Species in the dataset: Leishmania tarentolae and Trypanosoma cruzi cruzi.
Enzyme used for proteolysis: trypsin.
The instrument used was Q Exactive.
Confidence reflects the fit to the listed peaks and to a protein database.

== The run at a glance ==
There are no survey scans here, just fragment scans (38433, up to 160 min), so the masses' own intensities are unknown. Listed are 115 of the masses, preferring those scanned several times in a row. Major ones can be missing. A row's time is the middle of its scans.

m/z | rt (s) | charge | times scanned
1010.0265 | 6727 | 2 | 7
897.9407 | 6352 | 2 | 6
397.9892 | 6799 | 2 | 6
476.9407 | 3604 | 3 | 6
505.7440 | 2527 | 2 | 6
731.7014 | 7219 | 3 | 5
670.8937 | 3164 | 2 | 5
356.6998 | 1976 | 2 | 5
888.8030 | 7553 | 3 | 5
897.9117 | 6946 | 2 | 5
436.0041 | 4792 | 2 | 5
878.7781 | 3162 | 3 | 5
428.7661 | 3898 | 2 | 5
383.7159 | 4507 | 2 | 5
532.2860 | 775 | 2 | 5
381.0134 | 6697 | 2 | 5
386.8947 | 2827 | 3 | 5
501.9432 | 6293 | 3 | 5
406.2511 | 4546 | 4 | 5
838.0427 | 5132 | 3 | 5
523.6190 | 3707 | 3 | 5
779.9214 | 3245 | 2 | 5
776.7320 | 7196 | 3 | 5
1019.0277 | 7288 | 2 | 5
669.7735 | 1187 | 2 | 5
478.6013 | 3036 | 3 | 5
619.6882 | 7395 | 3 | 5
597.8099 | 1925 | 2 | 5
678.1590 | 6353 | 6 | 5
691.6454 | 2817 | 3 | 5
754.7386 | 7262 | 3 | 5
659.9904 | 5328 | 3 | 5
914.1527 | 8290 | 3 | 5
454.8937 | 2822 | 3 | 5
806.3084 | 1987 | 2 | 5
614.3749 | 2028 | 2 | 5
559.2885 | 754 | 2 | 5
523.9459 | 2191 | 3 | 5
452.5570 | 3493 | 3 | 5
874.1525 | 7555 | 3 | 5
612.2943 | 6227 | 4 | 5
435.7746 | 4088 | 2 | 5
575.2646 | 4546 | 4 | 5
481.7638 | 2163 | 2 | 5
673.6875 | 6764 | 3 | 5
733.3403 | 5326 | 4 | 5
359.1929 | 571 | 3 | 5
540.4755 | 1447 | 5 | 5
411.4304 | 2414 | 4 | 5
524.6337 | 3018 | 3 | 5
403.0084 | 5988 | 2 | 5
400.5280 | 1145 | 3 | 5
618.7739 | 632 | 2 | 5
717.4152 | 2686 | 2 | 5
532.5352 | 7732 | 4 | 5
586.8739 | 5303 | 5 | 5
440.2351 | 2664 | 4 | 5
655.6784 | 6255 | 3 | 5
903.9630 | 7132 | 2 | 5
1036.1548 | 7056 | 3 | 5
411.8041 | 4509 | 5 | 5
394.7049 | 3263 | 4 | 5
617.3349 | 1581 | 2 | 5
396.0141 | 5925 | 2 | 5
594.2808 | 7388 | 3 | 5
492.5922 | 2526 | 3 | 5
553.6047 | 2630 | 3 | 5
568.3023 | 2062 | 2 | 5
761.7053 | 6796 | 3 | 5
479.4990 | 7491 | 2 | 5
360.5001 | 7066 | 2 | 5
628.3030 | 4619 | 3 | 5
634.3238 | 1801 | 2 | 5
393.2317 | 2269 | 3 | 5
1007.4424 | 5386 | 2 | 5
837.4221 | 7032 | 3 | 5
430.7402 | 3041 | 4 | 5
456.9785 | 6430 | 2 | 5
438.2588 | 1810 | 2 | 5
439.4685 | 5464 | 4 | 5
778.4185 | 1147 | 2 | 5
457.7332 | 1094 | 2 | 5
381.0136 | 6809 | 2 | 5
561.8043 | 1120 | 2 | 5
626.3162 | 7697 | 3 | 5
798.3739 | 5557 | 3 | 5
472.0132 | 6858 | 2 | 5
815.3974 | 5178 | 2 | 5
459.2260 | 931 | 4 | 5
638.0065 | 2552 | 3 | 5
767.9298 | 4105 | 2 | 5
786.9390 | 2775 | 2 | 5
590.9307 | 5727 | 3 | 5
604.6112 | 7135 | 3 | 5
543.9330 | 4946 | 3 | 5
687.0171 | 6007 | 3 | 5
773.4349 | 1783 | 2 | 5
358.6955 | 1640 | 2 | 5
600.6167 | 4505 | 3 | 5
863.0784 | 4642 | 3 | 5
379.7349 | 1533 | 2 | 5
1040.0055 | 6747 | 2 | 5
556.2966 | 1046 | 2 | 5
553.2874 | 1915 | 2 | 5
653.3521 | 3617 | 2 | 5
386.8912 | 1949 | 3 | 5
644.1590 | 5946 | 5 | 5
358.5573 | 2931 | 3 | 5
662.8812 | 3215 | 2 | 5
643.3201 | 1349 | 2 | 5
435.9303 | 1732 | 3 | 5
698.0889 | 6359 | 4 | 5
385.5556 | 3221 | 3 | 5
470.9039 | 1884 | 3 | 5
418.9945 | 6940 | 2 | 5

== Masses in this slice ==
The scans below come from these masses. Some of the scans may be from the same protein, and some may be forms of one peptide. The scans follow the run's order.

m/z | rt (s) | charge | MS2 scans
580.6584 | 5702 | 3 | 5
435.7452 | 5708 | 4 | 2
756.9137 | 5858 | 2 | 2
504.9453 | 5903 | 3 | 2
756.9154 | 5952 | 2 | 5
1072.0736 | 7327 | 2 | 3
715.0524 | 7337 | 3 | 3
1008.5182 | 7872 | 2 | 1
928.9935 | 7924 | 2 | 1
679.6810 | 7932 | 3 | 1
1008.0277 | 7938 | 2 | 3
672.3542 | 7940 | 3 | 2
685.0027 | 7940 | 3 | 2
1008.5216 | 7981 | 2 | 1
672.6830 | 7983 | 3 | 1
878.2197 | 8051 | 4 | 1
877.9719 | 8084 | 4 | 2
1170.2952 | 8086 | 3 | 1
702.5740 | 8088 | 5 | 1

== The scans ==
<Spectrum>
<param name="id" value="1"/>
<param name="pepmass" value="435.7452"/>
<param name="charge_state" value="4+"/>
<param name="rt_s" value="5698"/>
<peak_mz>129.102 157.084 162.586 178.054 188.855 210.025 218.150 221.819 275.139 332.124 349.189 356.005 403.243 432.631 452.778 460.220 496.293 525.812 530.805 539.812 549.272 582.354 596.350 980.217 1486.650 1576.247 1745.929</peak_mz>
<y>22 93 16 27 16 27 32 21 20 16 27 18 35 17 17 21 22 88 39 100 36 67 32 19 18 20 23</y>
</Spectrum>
Marked peaks: y2 +AK (218.150); y3 +M (349.189); y5 +AE (549.272); y5(2+) (275.139); b7(2+) (403.243); b8(2+) +V (452.778); b9(2+) +S (496.293); b10(2+) +S (539.812); b11(2+) +L (596.350); y1-H2O (129.102); y4-H2O (460.220); b10-H2O(2+) (530.805)
Peptide matches:
#1 ARLRPPNVSSLAEMAK, 0.90
Source protein: Transketolase-like pyrimidine-binding domain-containing protein (ECC02_003655, A0A7J6YAD1, Trypanosoma cruzi)

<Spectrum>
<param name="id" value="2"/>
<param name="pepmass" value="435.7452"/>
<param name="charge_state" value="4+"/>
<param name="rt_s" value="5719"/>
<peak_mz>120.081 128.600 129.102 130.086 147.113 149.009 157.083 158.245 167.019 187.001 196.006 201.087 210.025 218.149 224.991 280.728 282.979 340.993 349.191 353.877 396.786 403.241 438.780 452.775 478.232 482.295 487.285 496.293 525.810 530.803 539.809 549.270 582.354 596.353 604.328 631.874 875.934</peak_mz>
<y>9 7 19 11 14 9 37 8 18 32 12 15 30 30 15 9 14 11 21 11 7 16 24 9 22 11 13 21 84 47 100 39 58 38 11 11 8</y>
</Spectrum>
Same precursor as scan 1 and at about the same time. Shared peaks include scan 1's b7(2+), b8(2+), b9(2+), b10(2+), b11(2+), y2, y3 and y5.
Marked peaks: y1 +K (147.113); y2 +A (218.149); y3 +M (349.191); y4 +E (478.232); y5 +A (549.270); b7(2+) (403.241); b8(2+) +V (452.775); b9(2+) +S (496.293); b10(2+) +S (539.809); b11(2+) +L (596.353); b12(2+) +A (631.874); y1-H2O (129.102); y1-NH3 (130.086); b9-H2O(2+) (487.285); b10-H2O(2+) (530.803); internal AE (201.087)
Peptide matches:
#1 ARLRPPNVSSLAEMAK, 0.99
Source protein: Transketolase-like pyrimidine-binding domain-containing protein (ECC02_003655, A0A7J6YAD1, Trypanosoma cruzi)

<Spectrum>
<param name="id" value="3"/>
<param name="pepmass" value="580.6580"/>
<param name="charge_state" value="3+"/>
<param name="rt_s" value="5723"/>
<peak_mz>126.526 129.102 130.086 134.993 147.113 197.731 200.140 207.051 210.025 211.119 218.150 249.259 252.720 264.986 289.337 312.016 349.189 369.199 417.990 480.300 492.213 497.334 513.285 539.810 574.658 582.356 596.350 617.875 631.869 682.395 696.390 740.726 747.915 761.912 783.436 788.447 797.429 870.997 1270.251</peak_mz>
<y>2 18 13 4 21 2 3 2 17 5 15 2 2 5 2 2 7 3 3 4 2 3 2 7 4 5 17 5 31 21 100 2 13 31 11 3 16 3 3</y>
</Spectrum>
Same neutral mass as scan 1, at another charge and at about the same time. Recurring here: scan 1's b10(2+), b11(2+), y2 and y3.
Marked peaks: y1 +K (147.113); y2 +A (218.150); y3 +M (349.189); b4 (497.334); b10(2+) (539.810); b11(2+) +L (596.350); b12(2+) +A (631.869); b13(2+) +E (696.390); b14(2+) +M (761.912); b15(2+) +A (797.429); y1-H2O (129.102); y1-NH3 (130.086); y2-H2O (200.140); y14-H2O(2+) (747.915); b2-NH3 (211.119); b4-NH3 (480.300); b7-NH3 (788.447); precursor-H2O(3+) (574.658)
Peptide matches:
#1 ARLRPPNVSSLAEMAK, 0.90
Source protein: Transketolase-like pyrimidine-binding domain-containing protein (ECC02_003655, A0A7J6YAD1, Trypanosoma cruzi)

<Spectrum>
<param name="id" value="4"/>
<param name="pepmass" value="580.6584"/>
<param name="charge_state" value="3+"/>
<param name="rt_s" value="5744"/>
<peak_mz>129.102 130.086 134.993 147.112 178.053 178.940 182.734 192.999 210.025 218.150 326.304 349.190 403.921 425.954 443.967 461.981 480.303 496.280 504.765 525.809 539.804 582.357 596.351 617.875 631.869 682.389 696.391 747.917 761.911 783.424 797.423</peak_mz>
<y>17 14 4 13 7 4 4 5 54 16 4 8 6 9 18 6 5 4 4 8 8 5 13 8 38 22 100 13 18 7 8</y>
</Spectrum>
Same precursor as scan 3 and at about the same time. Shared peaks include scan 3's b11(2+), b12(2+), b13(2+), b14(2+), b15(2+), y1, y2 and y3.
Marked peaks: y1 +K (147.112); y2 +A (218.150); y3 +M (349.190); b10(2+) (539.804); b11(2+) +L (596.351); b12(2+) +A (631.869); b13(2+) +E (696.391); b14(2+) +M (761.911); b15(2+) +A (797.423); y1-H2O (129.102); y1-NH3 (130.086); b4-NH3 (480.303)
Peptide matches:
#1 ARLRPPNVSSLAEMAK, 0.90
Source protein: Transketolase-like pyrimidine-binding domain-containing protein (ECC02_003655, A0A7J6YAD1, Trypanosoma cruzi)

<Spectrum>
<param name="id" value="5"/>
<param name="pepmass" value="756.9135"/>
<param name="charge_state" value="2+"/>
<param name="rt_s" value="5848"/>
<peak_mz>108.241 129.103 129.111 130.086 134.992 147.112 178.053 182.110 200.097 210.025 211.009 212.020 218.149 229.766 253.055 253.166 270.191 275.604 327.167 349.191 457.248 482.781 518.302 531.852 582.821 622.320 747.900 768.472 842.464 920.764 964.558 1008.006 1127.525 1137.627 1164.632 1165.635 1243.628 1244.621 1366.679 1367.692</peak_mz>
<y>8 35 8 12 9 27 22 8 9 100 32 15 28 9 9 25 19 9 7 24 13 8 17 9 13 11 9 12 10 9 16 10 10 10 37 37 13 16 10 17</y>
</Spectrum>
Against scan 1, this peptide measures about 227.14 Da lighter. Shared peaks include that scan's y2 and y3. Moved by the same mass, divided by the ion's charge: scan 1's b11(2+) to 482.781 (b9(2+) here).
Marked peaks: y1 +K (147.112); y2 +A (218.149); y3 +M (349.191); y12 (1243.628); y12(2+) (622.320); b2 +LR (270.191); b9 (964.558); b9(2+) (482.781); b10(2+) +A (518.302); b11 +E (1164.632); b11(2+) (582.821); y1-H2O (129.103); y1-NH3 (130.086); b2-NH3 (253.166); precursor-H2O(2+) (747.900); b11 13C (1165.635); y12 13C (1244.621)
Peptide matches:
#1 LRPPNVSSLAEMAK, 0.90
Source protein: Transketolase-like pyrimidine-binding domain-containing protein (ECC02_003655, A0A7J6YAD1, Trypanosoma cruzi)

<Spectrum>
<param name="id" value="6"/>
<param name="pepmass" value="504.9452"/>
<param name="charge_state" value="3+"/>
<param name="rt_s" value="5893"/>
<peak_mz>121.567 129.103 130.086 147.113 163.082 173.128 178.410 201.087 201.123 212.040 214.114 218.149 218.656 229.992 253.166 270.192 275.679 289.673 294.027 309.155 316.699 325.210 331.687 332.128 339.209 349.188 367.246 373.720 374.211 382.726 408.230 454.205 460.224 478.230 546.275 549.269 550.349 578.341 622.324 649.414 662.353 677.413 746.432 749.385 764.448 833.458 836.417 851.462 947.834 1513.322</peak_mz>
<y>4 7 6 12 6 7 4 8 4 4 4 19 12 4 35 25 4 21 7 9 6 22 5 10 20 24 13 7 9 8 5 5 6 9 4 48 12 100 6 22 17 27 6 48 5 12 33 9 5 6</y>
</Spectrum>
Same neutral mass as scan 5, in a different charge state. The peaks in common include scan 5's b2, y1, y2, y3 and y12(2+).
Marked peaks: y1 +K (147.113); y2 +A (218.149); y3 +M (349.188); y4 +E (478.230); y5 +A (549.269); y6 +L (662.353); y6(2+) (331.687); y7 +S (749.385); y8 +S (836.417); y12(2+) (622.324); b2 +LR (270.192); b3 +P (367.246); b5 +PN (578.341); b5(2+) (289.673); b6 +V (677.413); b6(2+) (339.209); b7 +S (764.448); b7(2+) (382.726); b8 +S (851.462); y1-H2O (129.103); y1-NH3 (130.086); y2-NH3 (201.123); y4-H2O (460.224); b2-NH3 (253.166); b7-H2O (746.432); b7-H2O(2+) (373.720); b7-NH3(2+) (374.211); b8-H2O (833.458); a5 (550.349); a6 (649.414); internal AE (201.087); internal PPN (309.155); internal AEM (332.128)
Peptide matches:
#1 LRPPNVSSLAEMAK, 0.99
Source protein: Transketolase-like pyrimidine-binding domain-containing protein (ECC02_003655, A0A7J6YAD1, Trypanosoma cruzi)

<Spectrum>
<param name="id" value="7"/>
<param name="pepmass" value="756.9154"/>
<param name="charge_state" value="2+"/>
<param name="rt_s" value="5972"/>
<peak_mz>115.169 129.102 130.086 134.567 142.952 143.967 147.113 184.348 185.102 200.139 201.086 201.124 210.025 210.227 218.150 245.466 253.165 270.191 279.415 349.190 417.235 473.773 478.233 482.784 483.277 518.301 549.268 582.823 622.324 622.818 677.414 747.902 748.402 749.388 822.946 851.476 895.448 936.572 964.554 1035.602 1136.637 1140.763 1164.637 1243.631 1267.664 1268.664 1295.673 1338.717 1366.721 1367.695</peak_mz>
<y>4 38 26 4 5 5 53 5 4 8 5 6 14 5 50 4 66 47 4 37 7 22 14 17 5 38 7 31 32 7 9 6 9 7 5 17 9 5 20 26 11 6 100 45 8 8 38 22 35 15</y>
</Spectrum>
Same neutral mass as scan 6, at another charge. The peaks in common include scan 6's b8, y1, y2, y3, y4, y5, y7 and y12(2+).
Marked peaks: y1 +K (147.113); y2 +A (218.150); y3 +M (349.190); y4 +E (478.233); y5 +A (549.268); y7 +SL (749.388); y12 (1243.631); y12(2+) (622.324); b2 +LR (270.191); b6 (677.414); b8 +SS (851.476); b9 +L (964.554); b9(2+) (482.784); b10 +A (1035.602); b10(2+) (518.301); b11 +E (1164.637); b11(2+) (582.823); b12 +M (1295.673); b13 +A (1366.721); y1-H2O (129.102); y1-NH3 (130.086); y2-H2O (200.139); y2-NH3 (201.124); b2-NH3 (253.165); b8-H2O(2+) (417.235); b9-H2O(2+) (473.773); a11 (1136.637); a13 (1338.717); precursor-H2O(2+) (747.902); precursor-NH3(2+) (748.402); internal AE (201.086)
Peptide matches:
#1 LRPPNVSSLAEMAK, 0.99
Source protein: Transketolase-like pyrimidine-binding domain-containing protein (ECC02_003655, A0A7J6YAD1, Trypanosoma cruzi)

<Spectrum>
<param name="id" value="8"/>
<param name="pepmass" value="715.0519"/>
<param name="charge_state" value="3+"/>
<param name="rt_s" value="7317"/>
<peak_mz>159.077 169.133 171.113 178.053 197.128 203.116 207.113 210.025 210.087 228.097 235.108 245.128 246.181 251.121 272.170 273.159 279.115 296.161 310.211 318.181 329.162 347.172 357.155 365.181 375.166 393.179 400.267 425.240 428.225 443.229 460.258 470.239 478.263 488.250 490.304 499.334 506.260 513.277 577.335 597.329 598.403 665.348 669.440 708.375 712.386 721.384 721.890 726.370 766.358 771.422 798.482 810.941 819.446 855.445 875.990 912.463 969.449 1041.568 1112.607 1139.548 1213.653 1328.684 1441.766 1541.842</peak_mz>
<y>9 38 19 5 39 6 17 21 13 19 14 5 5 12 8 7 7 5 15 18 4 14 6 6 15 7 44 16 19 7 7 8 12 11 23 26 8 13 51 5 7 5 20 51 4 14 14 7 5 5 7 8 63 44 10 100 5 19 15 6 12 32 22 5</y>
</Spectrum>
Marked peaks: y3 +PRK (400.267); y4 +V (499.334); y5 +V (598.403); y6 +A (669.440); y7 +E (798.482); y9 +EN (1041.568); y10 +A (1112.607); y11 +T (1213.653); y12 +D (1328.684); y13 +I (1441.766); y13(2+) (721.384); y15(2+) +PV (819.446); y16(2+) +L (875.990); b2 +GT (159.077); b4 +SF (393.179); b5 +L (506.260); y13-H2O(2+) (712.386); y15-NH3(2+) (810.941); b3-H2O (228.097); b4-H2O (375.166); b5-H2O (488.250); a4 (365.181); a5 (478.263); internal LPV (310.211); internal PVID (425.240); y13(2+) 13C (721.890)
Peptide matches:
#1 GTSFLPVIDTAENEAVVPRK, 0.99
Source protein: Transketolase-like pyrimidine-binding domain-containing protein (ECC02_003655, A0A7J6YAD1, Trypanosoma cruzi)

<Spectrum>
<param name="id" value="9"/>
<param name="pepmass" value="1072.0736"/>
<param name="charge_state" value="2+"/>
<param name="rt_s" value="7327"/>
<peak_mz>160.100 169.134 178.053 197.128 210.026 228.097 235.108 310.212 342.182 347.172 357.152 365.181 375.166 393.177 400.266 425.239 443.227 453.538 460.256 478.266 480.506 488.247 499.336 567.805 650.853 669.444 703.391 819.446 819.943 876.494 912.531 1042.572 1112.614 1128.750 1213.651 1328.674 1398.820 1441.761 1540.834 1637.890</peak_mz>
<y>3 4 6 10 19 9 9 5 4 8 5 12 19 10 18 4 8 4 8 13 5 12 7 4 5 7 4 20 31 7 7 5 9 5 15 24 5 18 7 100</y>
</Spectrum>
The same neutral mass as scan 8, at another charge and at about the same time. Recurring here: scan 8's y3, y4, y6, y10, y11, y12, y13 and y15(2+).
Marked peaks: y3 +PRK (400.266); y4 +V (499.336); y6 +AV (669.444); y8 +NE (912.531); y10 +AE (1112.614); y11 +T (1213.651); y12 +D (1328.674); y13 +I (1441.761); y14 +V (1540.834); y15 +P (1637.890); y15(2+) (819.446); b4 (393.177); b3-H2O (228.097); b4-H2O (375.166); b5-H2O (488.247); a4 (365.181); internal PV-CO (169.134); internal PV (197.128); internal SF (235.108); internal LPV (310.212); internal PVID (425.239); y15(2+) 13C (819.943)
Peptide matches:
#1 GTSFLPVIDTAENEAVVPRK, 0.99
Source protein: Transketolase-like pyrimidine-binding domain-containing protein (ECC02_003655, A0A7J6YAD1, Trypanosoma cruzi)

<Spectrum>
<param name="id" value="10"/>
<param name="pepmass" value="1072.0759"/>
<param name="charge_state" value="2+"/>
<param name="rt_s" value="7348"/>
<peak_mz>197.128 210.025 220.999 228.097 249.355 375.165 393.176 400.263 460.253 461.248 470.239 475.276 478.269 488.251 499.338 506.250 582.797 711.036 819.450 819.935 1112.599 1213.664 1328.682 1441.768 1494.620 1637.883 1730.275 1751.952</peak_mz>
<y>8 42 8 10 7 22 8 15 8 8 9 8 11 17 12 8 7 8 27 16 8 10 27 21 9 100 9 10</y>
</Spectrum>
The same neutral mass as scan 8, in a different charge state. The peaks in common include that scan's b4, y3, y4, y10, y11, y12, y13 and y15(2+).
Marked peaks: y3 +PRK (400.263); y4 +V (499.338); y10 (1112.599); y11 +T (1213.664); y12 +D (1328.682); y13 +I (1441.768); y15 +PV (1637.883); y15(2+) (819.450); b4 (393.176); b3-H2O (228.097); b4-H2O (375.165); b5-H2O (488.251); internal PV (197.128)
Peptide matches:
#1 GTSFLPVIDTAENEAVVPRK, 0.90
Source protein: Transketolase-like pyrimidine-binding domain-containing protein (ECC02_003655, A0A7J6YAD1, Trypanosoma cruzi)

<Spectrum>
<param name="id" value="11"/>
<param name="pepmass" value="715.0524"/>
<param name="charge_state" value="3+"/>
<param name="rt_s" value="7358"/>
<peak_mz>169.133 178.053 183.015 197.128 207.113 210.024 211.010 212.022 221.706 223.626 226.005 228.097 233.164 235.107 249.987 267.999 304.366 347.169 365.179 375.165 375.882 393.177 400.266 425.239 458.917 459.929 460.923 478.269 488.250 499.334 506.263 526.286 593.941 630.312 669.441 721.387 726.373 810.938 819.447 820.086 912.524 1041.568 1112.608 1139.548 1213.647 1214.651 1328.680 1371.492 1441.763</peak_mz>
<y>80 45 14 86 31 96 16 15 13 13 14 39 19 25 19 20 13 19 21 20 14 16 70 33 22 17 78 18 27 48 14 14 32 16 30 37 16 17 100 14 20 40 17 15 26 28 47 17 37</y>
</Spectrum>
Same precursor as scan 8. The peaks in common include that scan's y6, y9, y10, y11, y12, y13, y13(2+) and y15(2+).
Marked peaks: y3 +PRK (400.266); y4 +V (499.334); y6 +AV (669.441); y8 +NE (912.524); y9 +E (1041.568); y10 +A (1112.608); y11 +T (1213.647); y12 +D (1328.680); y13 +I (1441.763); y13(2+) (721.387); y15(2+) +PV (819.447); b4 (393.177); b5 +L (506.263); y15-NH3(2+) (810.938); b3-H2O (228.097); b4-H2O (375.165); b5-H2O (488.250); a5 (478.269); internal PV-CO (169.133); internal PV (197.128); internal SF-CO (207.113); internal SF (235.107); internal PVID (425.239); internal PVIDT (526.286); y11 13C (1214.651)
Peptide matches:
#1 GTSFLPVIDTAENEAVVPRK, 0.99
Source protein: Transketolase-like pyrimidine-binding domain-containing protein (ECC02_003655, A0A7J6YAD1, Trypanosoma cruzi)

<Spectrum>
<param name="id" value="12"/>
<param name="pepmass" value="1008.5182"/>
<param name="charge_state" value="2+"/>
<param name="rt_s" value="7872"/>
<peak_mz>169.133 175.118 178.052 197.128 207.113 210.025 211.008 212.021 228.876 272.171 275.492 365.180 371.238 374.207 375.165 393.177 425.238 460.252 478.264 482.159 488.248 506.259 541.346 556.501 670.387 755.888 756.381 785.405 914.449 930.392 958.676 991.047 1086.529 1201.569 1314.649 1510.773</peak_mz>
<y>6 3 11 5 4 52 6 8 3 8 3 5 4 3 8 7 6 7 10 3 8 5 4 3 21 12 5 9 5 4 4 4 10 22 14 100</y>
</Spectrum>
Relative to scan 9, the neutral mass is about 127.11 Da lighter. Recurring here: that scan's b4. Moved by the same mass: that scan's y8 to 785.405 (y7 here), y11 to 1086.529 (y10 here), y12 to 1201.569 (y11 here), y13 to 1314.649 (y12 here), y15 to 1510.773 (y14 here).
Marked peaks: y1 +R (175.118); y2 +P (272.171); y3 +V (371.238); y5 +AV (541.346); y6 +E (670.387); y7 +N(+0.98) (785.405); y8 +E (914.449); y10 +TA (1086.529); y11 +D (1201.569); y12 +I (1314.649); y14 +PV (1510.773); y14(2+) (755.888); b4 (393.177); b5 +L (506.259); b4-H2O (375.165); b5-H2O (488.248); a4 (365.180); a5 (478.264); internal PV-CO (169.133); internal PV (197.128); internal PVID (425.238)
Peptide matches:
#1 GTSFLPVIDTAEN(+0.98)EAVVPR, 0.99
Source protein: Transketolase-like pyrimidine-binding domain-containing protein (ECC02_003655, A0A7J6YAD1, Trypanosoma cruzi)

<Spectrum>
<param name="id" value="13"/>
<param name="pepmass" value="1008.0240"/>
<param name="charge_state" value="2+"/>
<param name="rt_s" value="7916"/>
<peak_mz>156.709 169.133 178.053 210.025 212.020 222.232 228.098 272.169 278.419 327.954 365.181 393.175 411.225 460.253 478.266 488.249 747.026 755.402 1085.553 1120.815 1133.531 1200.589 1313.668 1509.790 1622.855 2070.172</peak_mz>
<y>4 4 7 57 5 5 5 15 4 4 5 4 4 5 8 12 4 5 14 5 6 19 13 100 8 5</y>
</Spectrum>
Relative to scan 12, this peptide measures about 0.99 Da lighter. The peaks in common include scan 12's b4 and y2. Shifted by that mass, divided by the ion's charge: that scan's y10 to 1085.553, y11 to 1200.589, y12 to 1313.668, y14 to 1509.790, y14(2+) to 755.402.
Marked peaks: y2 +PR (272.169); y10 (1085.553); y11 +D (1200.589); y12 +I (1313.668); y14 +PV (1509.790); y14(2+) (755.402); y15 +L (1622.855); b4 (393.175); b3-H2O (228.098); b5-H2O (488.249); a4 (365.181)
Peptide matches:
#1 GTSFLPVIDTAENEAVVPR, 0.90
Source protein: Transketolase-like pyrimidine-binding domain-containing protein (ECC02_003655, A0A7J6YAD1, Trypanosoma cruzi)

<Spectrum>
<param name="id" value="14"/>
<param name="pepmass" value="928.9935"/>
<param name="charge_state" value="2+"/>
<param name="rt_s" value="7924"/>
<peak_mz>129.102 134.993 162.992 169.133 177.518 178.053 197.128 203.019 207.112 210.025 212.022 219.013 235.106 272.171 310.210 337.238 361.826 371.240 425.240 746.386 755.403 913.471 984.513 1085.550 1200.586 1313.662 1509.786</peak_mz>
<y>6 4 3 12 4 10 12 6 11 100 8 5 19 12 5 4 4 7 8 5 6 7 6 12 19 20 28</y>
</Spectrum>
Relative to scan 13, the neutral mass is about 158.06 Da lighter. Recurring here: that scan's y2, y10, y11, y12, y14 and y14(2+).
Marked peaks: y2 +PR (272.171); y3 +V (371.240); y8 (913.471); y9 +A (984.513); y10 +T (1085.550); y11 +D (1200.586); y12 +I (1313.662); y14 +PV (1509.786); y14(2+) (755.403); b2 +SF (235.106); y14-H2O(2+) (746.386); a2 (207.112); internal PV-CO (169.133); internal PV (197.128); internal LPV (310.210); internal PVID (425.240)
Peptide matches:
#1 SFLPVIDTAENEAVVPR, 0.99
Source protein: Transketolase-like pyrimidine-binding domain-containing protein (ECC02_003655, A0A7J6YAD1, Trypanosoma cruzi)

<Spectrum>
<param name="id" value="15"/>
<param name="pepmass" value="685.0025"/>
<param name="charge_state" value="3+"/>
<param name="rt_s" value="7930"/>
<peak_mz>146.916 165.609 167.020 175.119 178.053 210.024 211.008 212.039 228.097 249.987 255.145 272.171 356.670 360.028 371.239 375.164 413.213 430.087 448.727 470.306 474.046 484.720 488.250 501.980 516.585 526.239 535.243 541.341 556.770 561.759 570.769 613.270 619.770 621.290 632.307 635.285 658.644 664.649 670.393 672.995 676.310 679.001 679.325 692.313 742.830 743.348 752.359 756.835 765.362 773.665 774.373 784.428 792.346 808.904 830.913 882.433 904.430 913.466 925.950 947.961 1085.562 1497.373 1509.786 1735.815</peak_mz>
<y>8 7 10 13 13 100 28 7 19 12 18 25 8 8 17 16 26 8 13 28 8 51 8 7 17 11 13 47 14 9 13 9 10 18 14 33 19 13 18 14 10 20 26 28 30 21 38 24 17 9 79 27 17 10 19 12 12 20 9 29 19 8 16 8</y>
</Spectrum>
Against scan 13, this peptide measures about 37.95 Da heavier. Recurring here: that scan's y2 and y10. Moved by the same mass, divided by the ion's charge: scan 13's y14(2+) to 774.373.
Marked peaks: y1 +R (175.119); y2 +P (272.171); y3 +V (371.239); y4 +V (470.306); y5 +A (541.341); y6 +E (670.393); y7 +N (784.428); y8 +E (913.466); y10 +TA (1085.562); y11(2+) +D(+37.95) (619.770); y12(2+) +I (676.310); y14(2+) +PV (774.373); y15(2+) +L (830.913); y17(2+) +SF (947.961); y17(3+) (632.307); y2-NH3 (255.145); y8-NH3(2+) (448.727); y14-H2O(2+) (765.362); b3-H2O (228.097); b4-H2O (375.164); b5-H2O (488.250); precursor-H2O(3+) (679.001); precursor-NH3(3+) (679.325)
Peptide matches:
#1 GTSFLPVIDTAENEAVVPR + a calcium ion in place of two protons (+37.947 Da) (site open), 0.90
Source protein: Transketolase-like pyrimidine-binding domain-containing protein (ECC02_003655, A0A7J6YAD1, Trypanosoma cruzi)

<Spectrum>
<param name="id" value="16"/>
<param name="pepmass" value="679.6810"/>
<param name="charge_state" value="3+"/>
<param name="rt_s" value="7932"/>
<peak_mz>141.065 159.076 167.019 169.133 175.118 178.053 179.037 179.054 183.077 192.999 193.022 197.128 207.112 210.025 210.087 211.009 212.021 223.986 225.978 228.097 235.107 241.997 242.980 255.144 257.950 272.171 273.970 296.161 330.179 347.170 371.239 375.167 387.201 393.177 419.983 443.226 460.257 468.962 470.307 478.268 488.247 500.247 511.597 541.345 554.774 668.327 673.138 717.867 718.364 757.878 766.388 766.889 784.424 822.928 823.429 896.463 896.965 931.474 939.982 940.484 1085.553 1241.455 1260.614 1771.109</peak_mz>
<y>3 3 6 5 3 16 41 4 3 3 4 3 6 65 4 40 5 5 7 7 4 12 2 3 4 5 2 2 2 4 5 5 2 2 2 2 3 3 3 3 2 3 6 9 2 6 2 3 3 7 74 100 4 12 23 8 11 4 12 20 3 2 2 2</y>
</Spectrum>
Relative to scan 13, the neutral mass is about 21.99 Da heavier. Recurring here: scan 13's b4, y2 and y10. Moved by the same mass, divided by the ion's charge: scan 13's y14(2+) to 766.388.
Marked peaks: y1 +R (175.118); y2 +P (272.171); y3 +V (371.239); y4 +V (470.307); y5 +A (541.345); y7 +NE (784.424); y10 +TAE (1085.553); y12(2+) +ID(+21.98) (668.327); y13(2+) +V (717.867); y14(2+) +P (766.388); y15(2+) +L (822.928); y16(2+) +F (896.463); y17(2+) +S (939.982); b2 +GT (159.076); b4 +SF (393.177); y2-NH3 (255.144); y14-NH3(2+) (757.878); y17-NH3(2+) (931.474); b2-H2O (141.065); b3-H2O (228.097); b4-H2O (375.167); b5-H2O (488.247); y13(2+) 13C (718.364); y14(2+) 13C (766.889); y15(2+) 13C (823.429); y16(2+) 13C (896.965); y17(2+) 13C (940.484)
Peptide matches:
#1 GTSFLPVIDTAENEAVVPR with a sodium ion in place of a proton (+21.982 Da); the site is not settled, 0.90
Source protein: Transketolase-like pyrimidine-binding domain-containing protein (ECC02_003655, A0A7J6YAD1, Trypanosoma cruzi)

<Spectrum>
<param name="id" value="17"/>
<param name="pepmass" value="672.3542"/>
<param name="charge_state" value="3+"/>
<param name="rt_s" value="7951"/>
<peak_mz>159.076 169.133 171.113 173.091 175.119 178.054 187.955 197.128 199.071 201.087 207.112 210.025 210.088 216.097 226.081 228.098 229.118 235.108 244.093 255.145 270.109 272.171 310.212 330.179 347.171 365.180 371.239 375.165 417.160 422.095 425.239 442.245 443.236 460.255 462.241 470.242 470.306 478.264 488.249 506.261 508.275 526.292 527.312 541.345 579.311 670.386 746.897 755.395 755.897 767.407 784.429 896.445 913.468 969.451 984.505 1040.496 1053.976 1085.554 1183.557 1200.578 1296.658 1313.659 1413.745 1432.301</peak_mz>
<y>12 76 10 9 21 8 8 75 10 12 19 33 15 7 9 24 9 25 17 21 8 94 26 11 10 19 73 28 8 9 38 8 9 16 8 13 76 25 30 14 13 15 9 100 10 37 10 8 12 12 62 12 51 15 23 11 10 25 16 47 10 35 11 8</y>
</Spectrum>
Same neutral mass as scan 13, at another charge. Shared peaks include scan 13's y2, y10, y11, y12 and y14(2+).
Marked peaks: y1 +R (175.119); y2 +P (272.171); y3 +V (371.239); y4 +V (470.306); y5 +A (541.345); y6 +E (670.386); y7 +N (784.429); y8 +E (913.468); y9 +A (984.505); y10 +T (1085.554); y11 +D (1200.578); y12 +I (1313.659); y14(2+) +PV (755.395); b2 +GT (159.076); b5 +SFL (506.261); y2-NH3 (255.145); y7-NH3 (767.407); y8-NH3 (896.445); y11-NH3 (1183.557); b3-H2O (228.098); b4-H2O (375.165); b5-H2O (488.249); a5 (478.264); internal PV-CO (169.133); internal AV (171.113); internal TA (173.091); internal PV (197.128); internal AE (201.087); internal SF-CO (207.112); internal EN-CO (216.097); internal EN-H2O (226.081); internal ID (229.118); internal SF (235.108); internal EN (244.093); internal LPV (310.212); internal DTAE (417.160); internal PVID (425.239); y14(2+) 13C (755.897)
Peptide matches:
#1 GTSFLPVIDTAENEAVVPR, 0.99
Source protein: Transketolase-like pyrimidine-binding domain-containing protein (ECC02_003655, A0A7J6YAD1, Trypanosoma cruzi)

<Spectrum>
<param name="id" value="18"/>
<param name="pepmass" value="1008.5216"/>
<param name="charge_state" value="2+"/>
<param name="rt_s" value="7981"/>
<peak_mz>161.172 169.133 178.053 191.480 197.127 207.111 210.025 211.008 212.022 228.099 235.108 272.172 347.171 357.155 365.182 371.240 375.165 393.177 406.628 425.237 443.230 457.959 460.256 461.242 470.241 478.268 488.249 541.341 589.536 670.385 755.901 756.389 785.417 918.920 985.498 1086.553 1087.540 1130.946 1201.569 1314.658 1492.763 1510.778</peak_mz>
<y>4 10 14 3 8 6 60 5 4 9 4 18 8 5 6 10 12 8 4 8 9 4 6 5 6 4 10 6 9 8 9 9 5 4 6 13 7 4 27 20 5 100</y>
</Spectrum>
Same precursor as scan 12, but 2 min later. The peaks in common include scan 12's y5, y6, y7, y10, y11, y12, y14 and y14(2+).
Marked peaks: y2 +PR (272.172); y3 +V (371.240); y5 +AV (541.341); y6 +E (670.385); y7 +N(+0.98) (785.417); y9 +AE (985.498); y10 +T (1086.553); y11 +D (1201.569); y12 +I (1314.658); y14 +PV (1510.778); y14(2+) (755.901); b4 (393.177); y14-H2O (1492.763); b3-H2O (228.099); b4-H2O (375.165); b5-H2O (488.249); a4 (365.182); internal PV-CO (169.133); internal PV (197.127); internal SF-CO (207.111); internal SF (235.108); internal PVID (425.237)
Peptide matches:
#1 GTSFLPVIDTAEN(+0.98)EAVVPR, 0.99
Source protein: Transketolase-like pyrimidine-binding domain-containing protein (ECC02_003655, A0A7J6YAD1, Trypanosoma cruzi)

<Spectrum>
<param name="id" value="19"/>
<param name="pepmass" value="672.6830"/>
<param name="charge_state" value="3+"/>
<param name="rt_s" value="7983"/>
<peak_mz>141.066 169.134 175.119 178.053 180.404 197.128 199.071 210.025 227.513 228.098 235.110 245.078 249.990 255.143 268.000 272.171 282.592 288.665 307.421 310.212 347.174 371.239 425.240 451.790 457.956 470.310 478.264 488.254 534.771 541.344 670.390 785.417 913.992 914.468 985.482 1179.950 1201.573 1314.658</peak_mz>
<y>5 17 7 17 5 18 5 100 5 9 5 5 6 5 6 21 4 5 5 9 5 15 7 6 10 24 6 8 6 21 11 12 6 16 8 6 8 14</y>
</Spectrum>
Same neutral mass as scan 18, in a different charge state and at about the same time. Shared peaks include that scan's y2, y3, y5, y6, y7, y11 and y12.
Marked peaks: y1 +R (175.119); y2 +P (272.171); y3 +V (371.239); y4 +V (470.310); y5 +A (541.344); y6 +E (670.390); y7 +N(+0.98) (785.417); y8 +E (914.468); y11 +DTA (1201.573); y12 +I (1314.658); y2-NH3 (255.143); y10-H2O(2+) (534.771); b2-H2O (141.066); b3-H2O (228.098); b5-H2O (488.254); internal PV-CO (169.134); internal PV (197.128); internal SF (235.110); internal EN(+0.98) (245.078); internal LPV (310.212); internal PVID (425.240)
Peptide matches:
#1 GTSFLPVIDTAEN(+0.98)EAVVPR, 0.99
Source protein: Transketolase-like pyrimidine-binding domain-containing protein (ECC02_003655, A0A7J6YAD1, Trypanosoma cruzi)

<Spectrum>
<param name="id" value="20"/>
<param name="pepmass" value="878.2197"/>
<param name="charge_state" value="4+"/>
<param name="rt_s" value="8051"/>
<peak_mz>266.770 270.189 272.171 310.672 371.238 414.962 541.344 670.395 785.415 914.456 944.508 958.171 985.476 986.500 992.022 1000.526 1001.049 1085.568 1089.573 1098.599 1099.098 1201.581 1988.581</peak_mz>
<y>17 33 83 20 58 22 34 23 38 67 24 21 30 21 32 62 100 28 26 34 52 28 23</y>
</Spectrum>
Compared with scan 18, this peptide measures about 1493.82 Da heavier. The peaks in common include scan 18's y2, y3, y5, y6, y7, y9 and y11.
Marked peaks: y2 +PR (272.171); y3 +V (371.238); y5 +AV (541.344); y6 +E (670.395); y7 +N(+0.98) (785.415); y8 +E (914.456); y9 +A (985.476); y11 +DT (1201.581); b2 +LR (270.189); b19(2+) (1000.526); b21(2+) +PV (1098.599); y21-H2O(2+) (1099.098); b19-NH3(2+) (992.022); b21-H2O(2+) (1089.573)
Peptide matches:
#1 LRPPNVSSLAEMAKGTSFLPVIDTAEN(+0.98)EAVVPR, 0.90
Source protein: Transketolase-like pyrimidine-binding domain-containing protein (ECC02_003655, A0A7J6YAD1, Trypanosoma cruzi)

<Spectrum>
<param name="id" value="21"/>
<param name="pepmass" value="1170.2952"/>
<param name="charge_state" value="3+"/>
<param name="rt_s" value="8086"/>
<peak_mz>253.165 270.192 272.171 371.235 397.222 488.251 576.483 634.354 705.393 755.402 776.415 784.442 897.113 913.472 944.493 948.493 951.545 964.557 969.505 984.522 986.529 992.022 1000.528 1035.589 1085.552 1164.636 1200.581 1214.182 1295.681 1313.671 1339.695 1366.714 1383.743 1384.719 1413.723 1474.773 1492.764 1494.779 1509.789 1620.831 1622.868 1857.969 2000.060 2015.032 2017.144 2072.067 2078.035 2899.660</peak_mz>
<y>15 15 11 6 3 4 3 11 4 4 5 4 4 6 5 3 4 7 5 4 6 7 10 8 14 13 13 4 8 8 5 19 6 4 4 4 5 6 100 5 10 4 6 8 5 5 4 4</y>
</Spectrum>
Compared with scan 20, this peptide measures about 0.99 Da lighter. Recurring here: that scan's b2, b19(2+), y2 and y3. Shifted by that mass: that scan's y7 to 784.442, y8 to 913.472, y11 to 1200.581.
Marked peaks: y2 +PR (272.171); y3 +V (371.235); y7 (784.442); y8 +E (913.472); y9 +A (984.522); y10 +T (1085.552); y11 +D (1200.581); y12 +I (1313.671); y14 +PV (1509.789); y14(2+) (755.402); y15 +L (1622.868); y19 (2015.032); b2 +LR (270.192); b9 (964.557); b10 +A (1035.589); b11 +E (1164.636); b12 +M (1295.681); b13 +A (1366.714); b15(2+) +KG (776.415); b19 (2000.060); b19(2+) (1000.528); y14-NH3 (1492.764); b2-NH3 (253.165); b19-NH3(2+) (992.022)
Peptide matches:
#1 LRPPNVSSLAEMAKGTSFLPVIDTAENEAVVPR, 0.90
Source protein: Transketolase-like pyrimidine-binding domain-containing protein (ECC02_003655, A0A7J6YAD1, Trypanosoma cruzi)

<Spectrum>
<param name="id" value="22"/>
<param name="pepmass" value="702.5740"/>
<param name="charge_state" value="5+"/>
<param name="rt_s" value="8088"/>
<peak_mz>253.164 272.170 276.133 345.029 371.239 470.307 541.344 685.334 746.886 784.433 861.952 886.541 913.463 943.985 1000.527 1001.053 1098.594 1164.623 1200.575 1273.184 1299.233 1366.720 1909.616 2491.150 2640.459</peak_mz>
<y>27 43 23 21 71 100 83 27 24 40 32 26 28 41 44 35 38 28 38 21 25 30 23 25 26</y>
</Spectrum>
Same neutral mass as scan 21, at another charge and at about the same time. The peaks in common include that scan's b11, b13, b19(2+), y2, y3, y7, y8 and y11.
Marked peaks: y2 +PR (272.170); y3 +V (371.239); y4 +V (470.307); y5 +A (541.344); y7 +NE (784.433); y8 +E (913.463); y11 +DTA (1200.575); b11 (1164.623); b13 +MA (1366.720); b18(2+) (943.985); b19(2+) +L (1000.527); b21(2+) +PV (1098.594); y14-NH3(2+) (746.886); b2-NH3 (253.164); b17-NH3(2+) (861.952)
Peptide matches:
#1 LRPPNVSSLAEMAKGTSFLPVIDTAENEAVVPR, 0.90
Source protein: Transketolase-like pyrimidine-binding domain-containing protein (ECC02_003655, A0A7J6YAD1, Trypanosoma cruzi)

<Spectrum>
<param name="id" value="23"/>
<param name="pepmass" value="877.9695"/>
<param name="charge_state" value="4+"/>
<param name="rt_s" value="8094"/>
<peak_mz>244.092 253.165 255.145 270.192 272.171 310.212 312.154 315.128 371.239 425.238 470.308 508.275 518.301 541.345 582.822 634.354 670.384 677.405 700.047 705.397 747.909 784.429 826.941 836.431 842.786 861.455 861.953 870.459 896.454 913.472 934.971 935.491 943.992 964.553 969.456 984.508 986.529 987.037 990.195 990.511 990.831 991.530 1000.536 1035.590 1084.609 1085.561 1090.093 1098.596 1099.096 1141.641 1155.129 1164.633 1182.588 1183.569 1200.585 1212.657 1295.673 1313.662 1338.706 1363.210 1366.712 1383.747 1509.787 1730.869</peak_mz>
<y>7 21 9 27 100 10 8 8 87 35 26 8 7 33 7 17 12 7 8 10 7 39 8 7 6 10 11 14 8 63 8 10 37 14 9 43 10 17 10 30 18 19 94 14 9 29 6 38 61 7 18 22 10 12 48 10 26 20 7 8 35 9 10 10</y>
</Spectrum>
The same neutral mass as scan 21, at another charge and at about the same time. Shared peaks include scan 21's y3, y7, y8, y9, y10, y11, y12 and y14.
Marked peaks: y2 +PR (272.171); y3 +V (371.239); y4 +V (470.308); y5 +A (541.345); y6 +E (670.384); y7 +N (784.429); y8 +E (913.472); y9 +A (984.508); y10 +T (1085.561); y11 +D (1200.585); y12 +I (1313.662); y14 +PV (1509.787); b2 +LR (270.192); b6 (677.405); b9 +SSL (964.553); b10 +A (1035.590); b10(2+) (518.301); b11 +E (1164.633); b11(2+) (582.822); b12 +M (1295.673); b13 +A (1366.712); b14(2+) +K (747.909); b16(2+) +GT (826.941); b17(2+) +S (870.459); b18(2+) +F (943.992); b19(2+) +L (1000.536); b21(2+) +PV (1098.596); b22(2+) +I (1155.129); b23(2+) +D (1212.657); b26(2+) +TAE (1363.210); y2-NH3 (255.145); y8-NH3 (896.454); y11-NH3 (1183.569); b2-NH3 (253.165); b17-H2O(2+) (861.455); b17-NH3(2+) (861.953); b19-H2O(2+) (991.530); b21-NH3(2+) (1090.093); internal EN (244.092); internal LPV (310.212); internal AEN (315.128); internal PVID (425.238); b21(2+) 13C (1099.096)
Peptide matches:
#1 LRPPNVSSLAEMAKGTSFLPVIDTAENEAVVPR, 0.99
Source protein: Transketolase-like pyrimidine-binding domain-containing protein (ECC02_003655, A0A7J6YAD1, Trypanosoma cruzi)

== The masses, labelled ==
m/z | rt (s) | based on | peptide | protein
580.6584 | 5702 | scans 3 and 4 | ARLRPPNVSSLAEMAK | Transketolase-like pyrimidine-binding domain-containing protein (A0A7J6YAD1)
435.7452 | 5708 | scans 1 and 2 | ARLRPPNVSSLAEMAK | Transketolase-like pyrimidine-binding domain-containing protein (A0A7J6YAD1)
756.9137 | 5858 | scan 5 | LRPPNVSSLAEMAK | Transketolase-like pyrimidine-binding domain-containing protein (A0A7J6YAD1)
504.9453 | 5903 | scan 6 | LRPPNVSSLAEMAK | Transketolase-like pyrimidine-binding domain-containing protein (A0A7J6YAD1)
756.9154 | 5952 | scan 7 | LRPPNVSSLAEMAK | Transketolase-like pyrimidine-binding domain-containing protein (A0A7J6YAD1)
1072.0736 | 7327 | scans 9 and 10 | GTSFLPVIDTAENEAVVPRK | Transketolase-like pyrimidine-binding domain-containing protein (A0A7J6YAD1)
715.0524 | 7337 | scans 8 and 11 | GTSFLPVIDTAENEAVVPRK | Transketolase-like pyrimidine-binding domain-containing protein (A0A7J6YAD1)
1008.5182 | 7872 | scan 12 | GTSFLPVIDTAEN(+0.98)EAVVPR | Transketolase-like pyrimidine-binding domain-containing protein (A0A7J6YAD1)
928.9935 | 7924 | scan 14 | SFLPVIDTAENEAVVPR | Transketolase-like pyrimidine-binding domain-containing protein (A0A7J6YAD1)
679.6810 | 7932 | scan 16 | GTSFLPVIDTAENEAVVPR and a sodium ion in place of a proton (+21.982 Da), position not fixed by the fragments | Transketolase-like pyrimidine-binding domain-containing protein (A0A7J6YAD1)
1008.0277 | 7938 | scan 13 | GTSFLPVIDTAENEAVVPR | Transketolase-like pyrimidine-binding domain-containing protein (A0A7J6YAD1)
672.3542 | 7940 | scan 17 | GTSFLPVIDTAENEAVVPR | Transketolase-like pyrimidine-binding domain-containing protein (A0A7J6YAD1)
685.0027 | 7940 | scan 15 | GTSFLPVIDTAENEAVVPR, carrying a calcium ion in place of two protons (+37.947 Da) at an undetermined site | Transketolase-like pyrimidine-binding domain-containing protein (A0A7J6YAD1)
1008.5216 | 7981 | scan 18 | GTSFLPVIDTAEN(+0.98)EAVVPR | Transketolase-like pyrimidine-binding domain-containing protein (A0A7J6YAD1)
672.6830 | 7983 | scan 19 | GTSFLPVIDTAEN(+0.98)EAVVPR | Transketolase-like pyrimidine-binding domain-containing protein (A0A7J6YAD1)
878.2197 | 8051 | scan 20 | LRPPNVSSLAEMAKGTSFLPVIDTAEN(+0.98)EAVVPR | Transketolase-like pyrimidine-binding domain-containing protein (A0A7J6YAD1)
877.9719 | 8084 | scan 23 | LRPPNVSSLAEMAKGTSFLPVIDTAENEAVVPR | Transketolase-like pyrimidine-binding domain-containing protein (A0A7J6YAD1)
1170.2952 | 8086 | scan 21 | LRPPNVSSLAEMAKGTSFLPVIDTAENEAVVPR | Transketolase-like pyrimidine-binding domain-containing protein (A0A7J6YAD1)
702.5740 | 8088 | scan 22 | LRPPNVSSLAEMAKGTSFLPVIDTAENEAVVPR | Transketolase-like pyrimidine-binding domain-containing protein (A0A7J6YAD1)

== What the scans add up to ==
- Scans 1, 2, 3, 4, 5, 6, 7, 8, 9, 10, 11, 12, 13, 14, 15, 16, 17, 18, 19, 20, 21, 22 and 23: 6 peptides of Transketolase-like pyrimidine-binding domain-containing protein (ECC02_003655, A0A7J6YAD1, Trypanosoma cruzi). These scans cover residues 842-877 of its 1007 residues.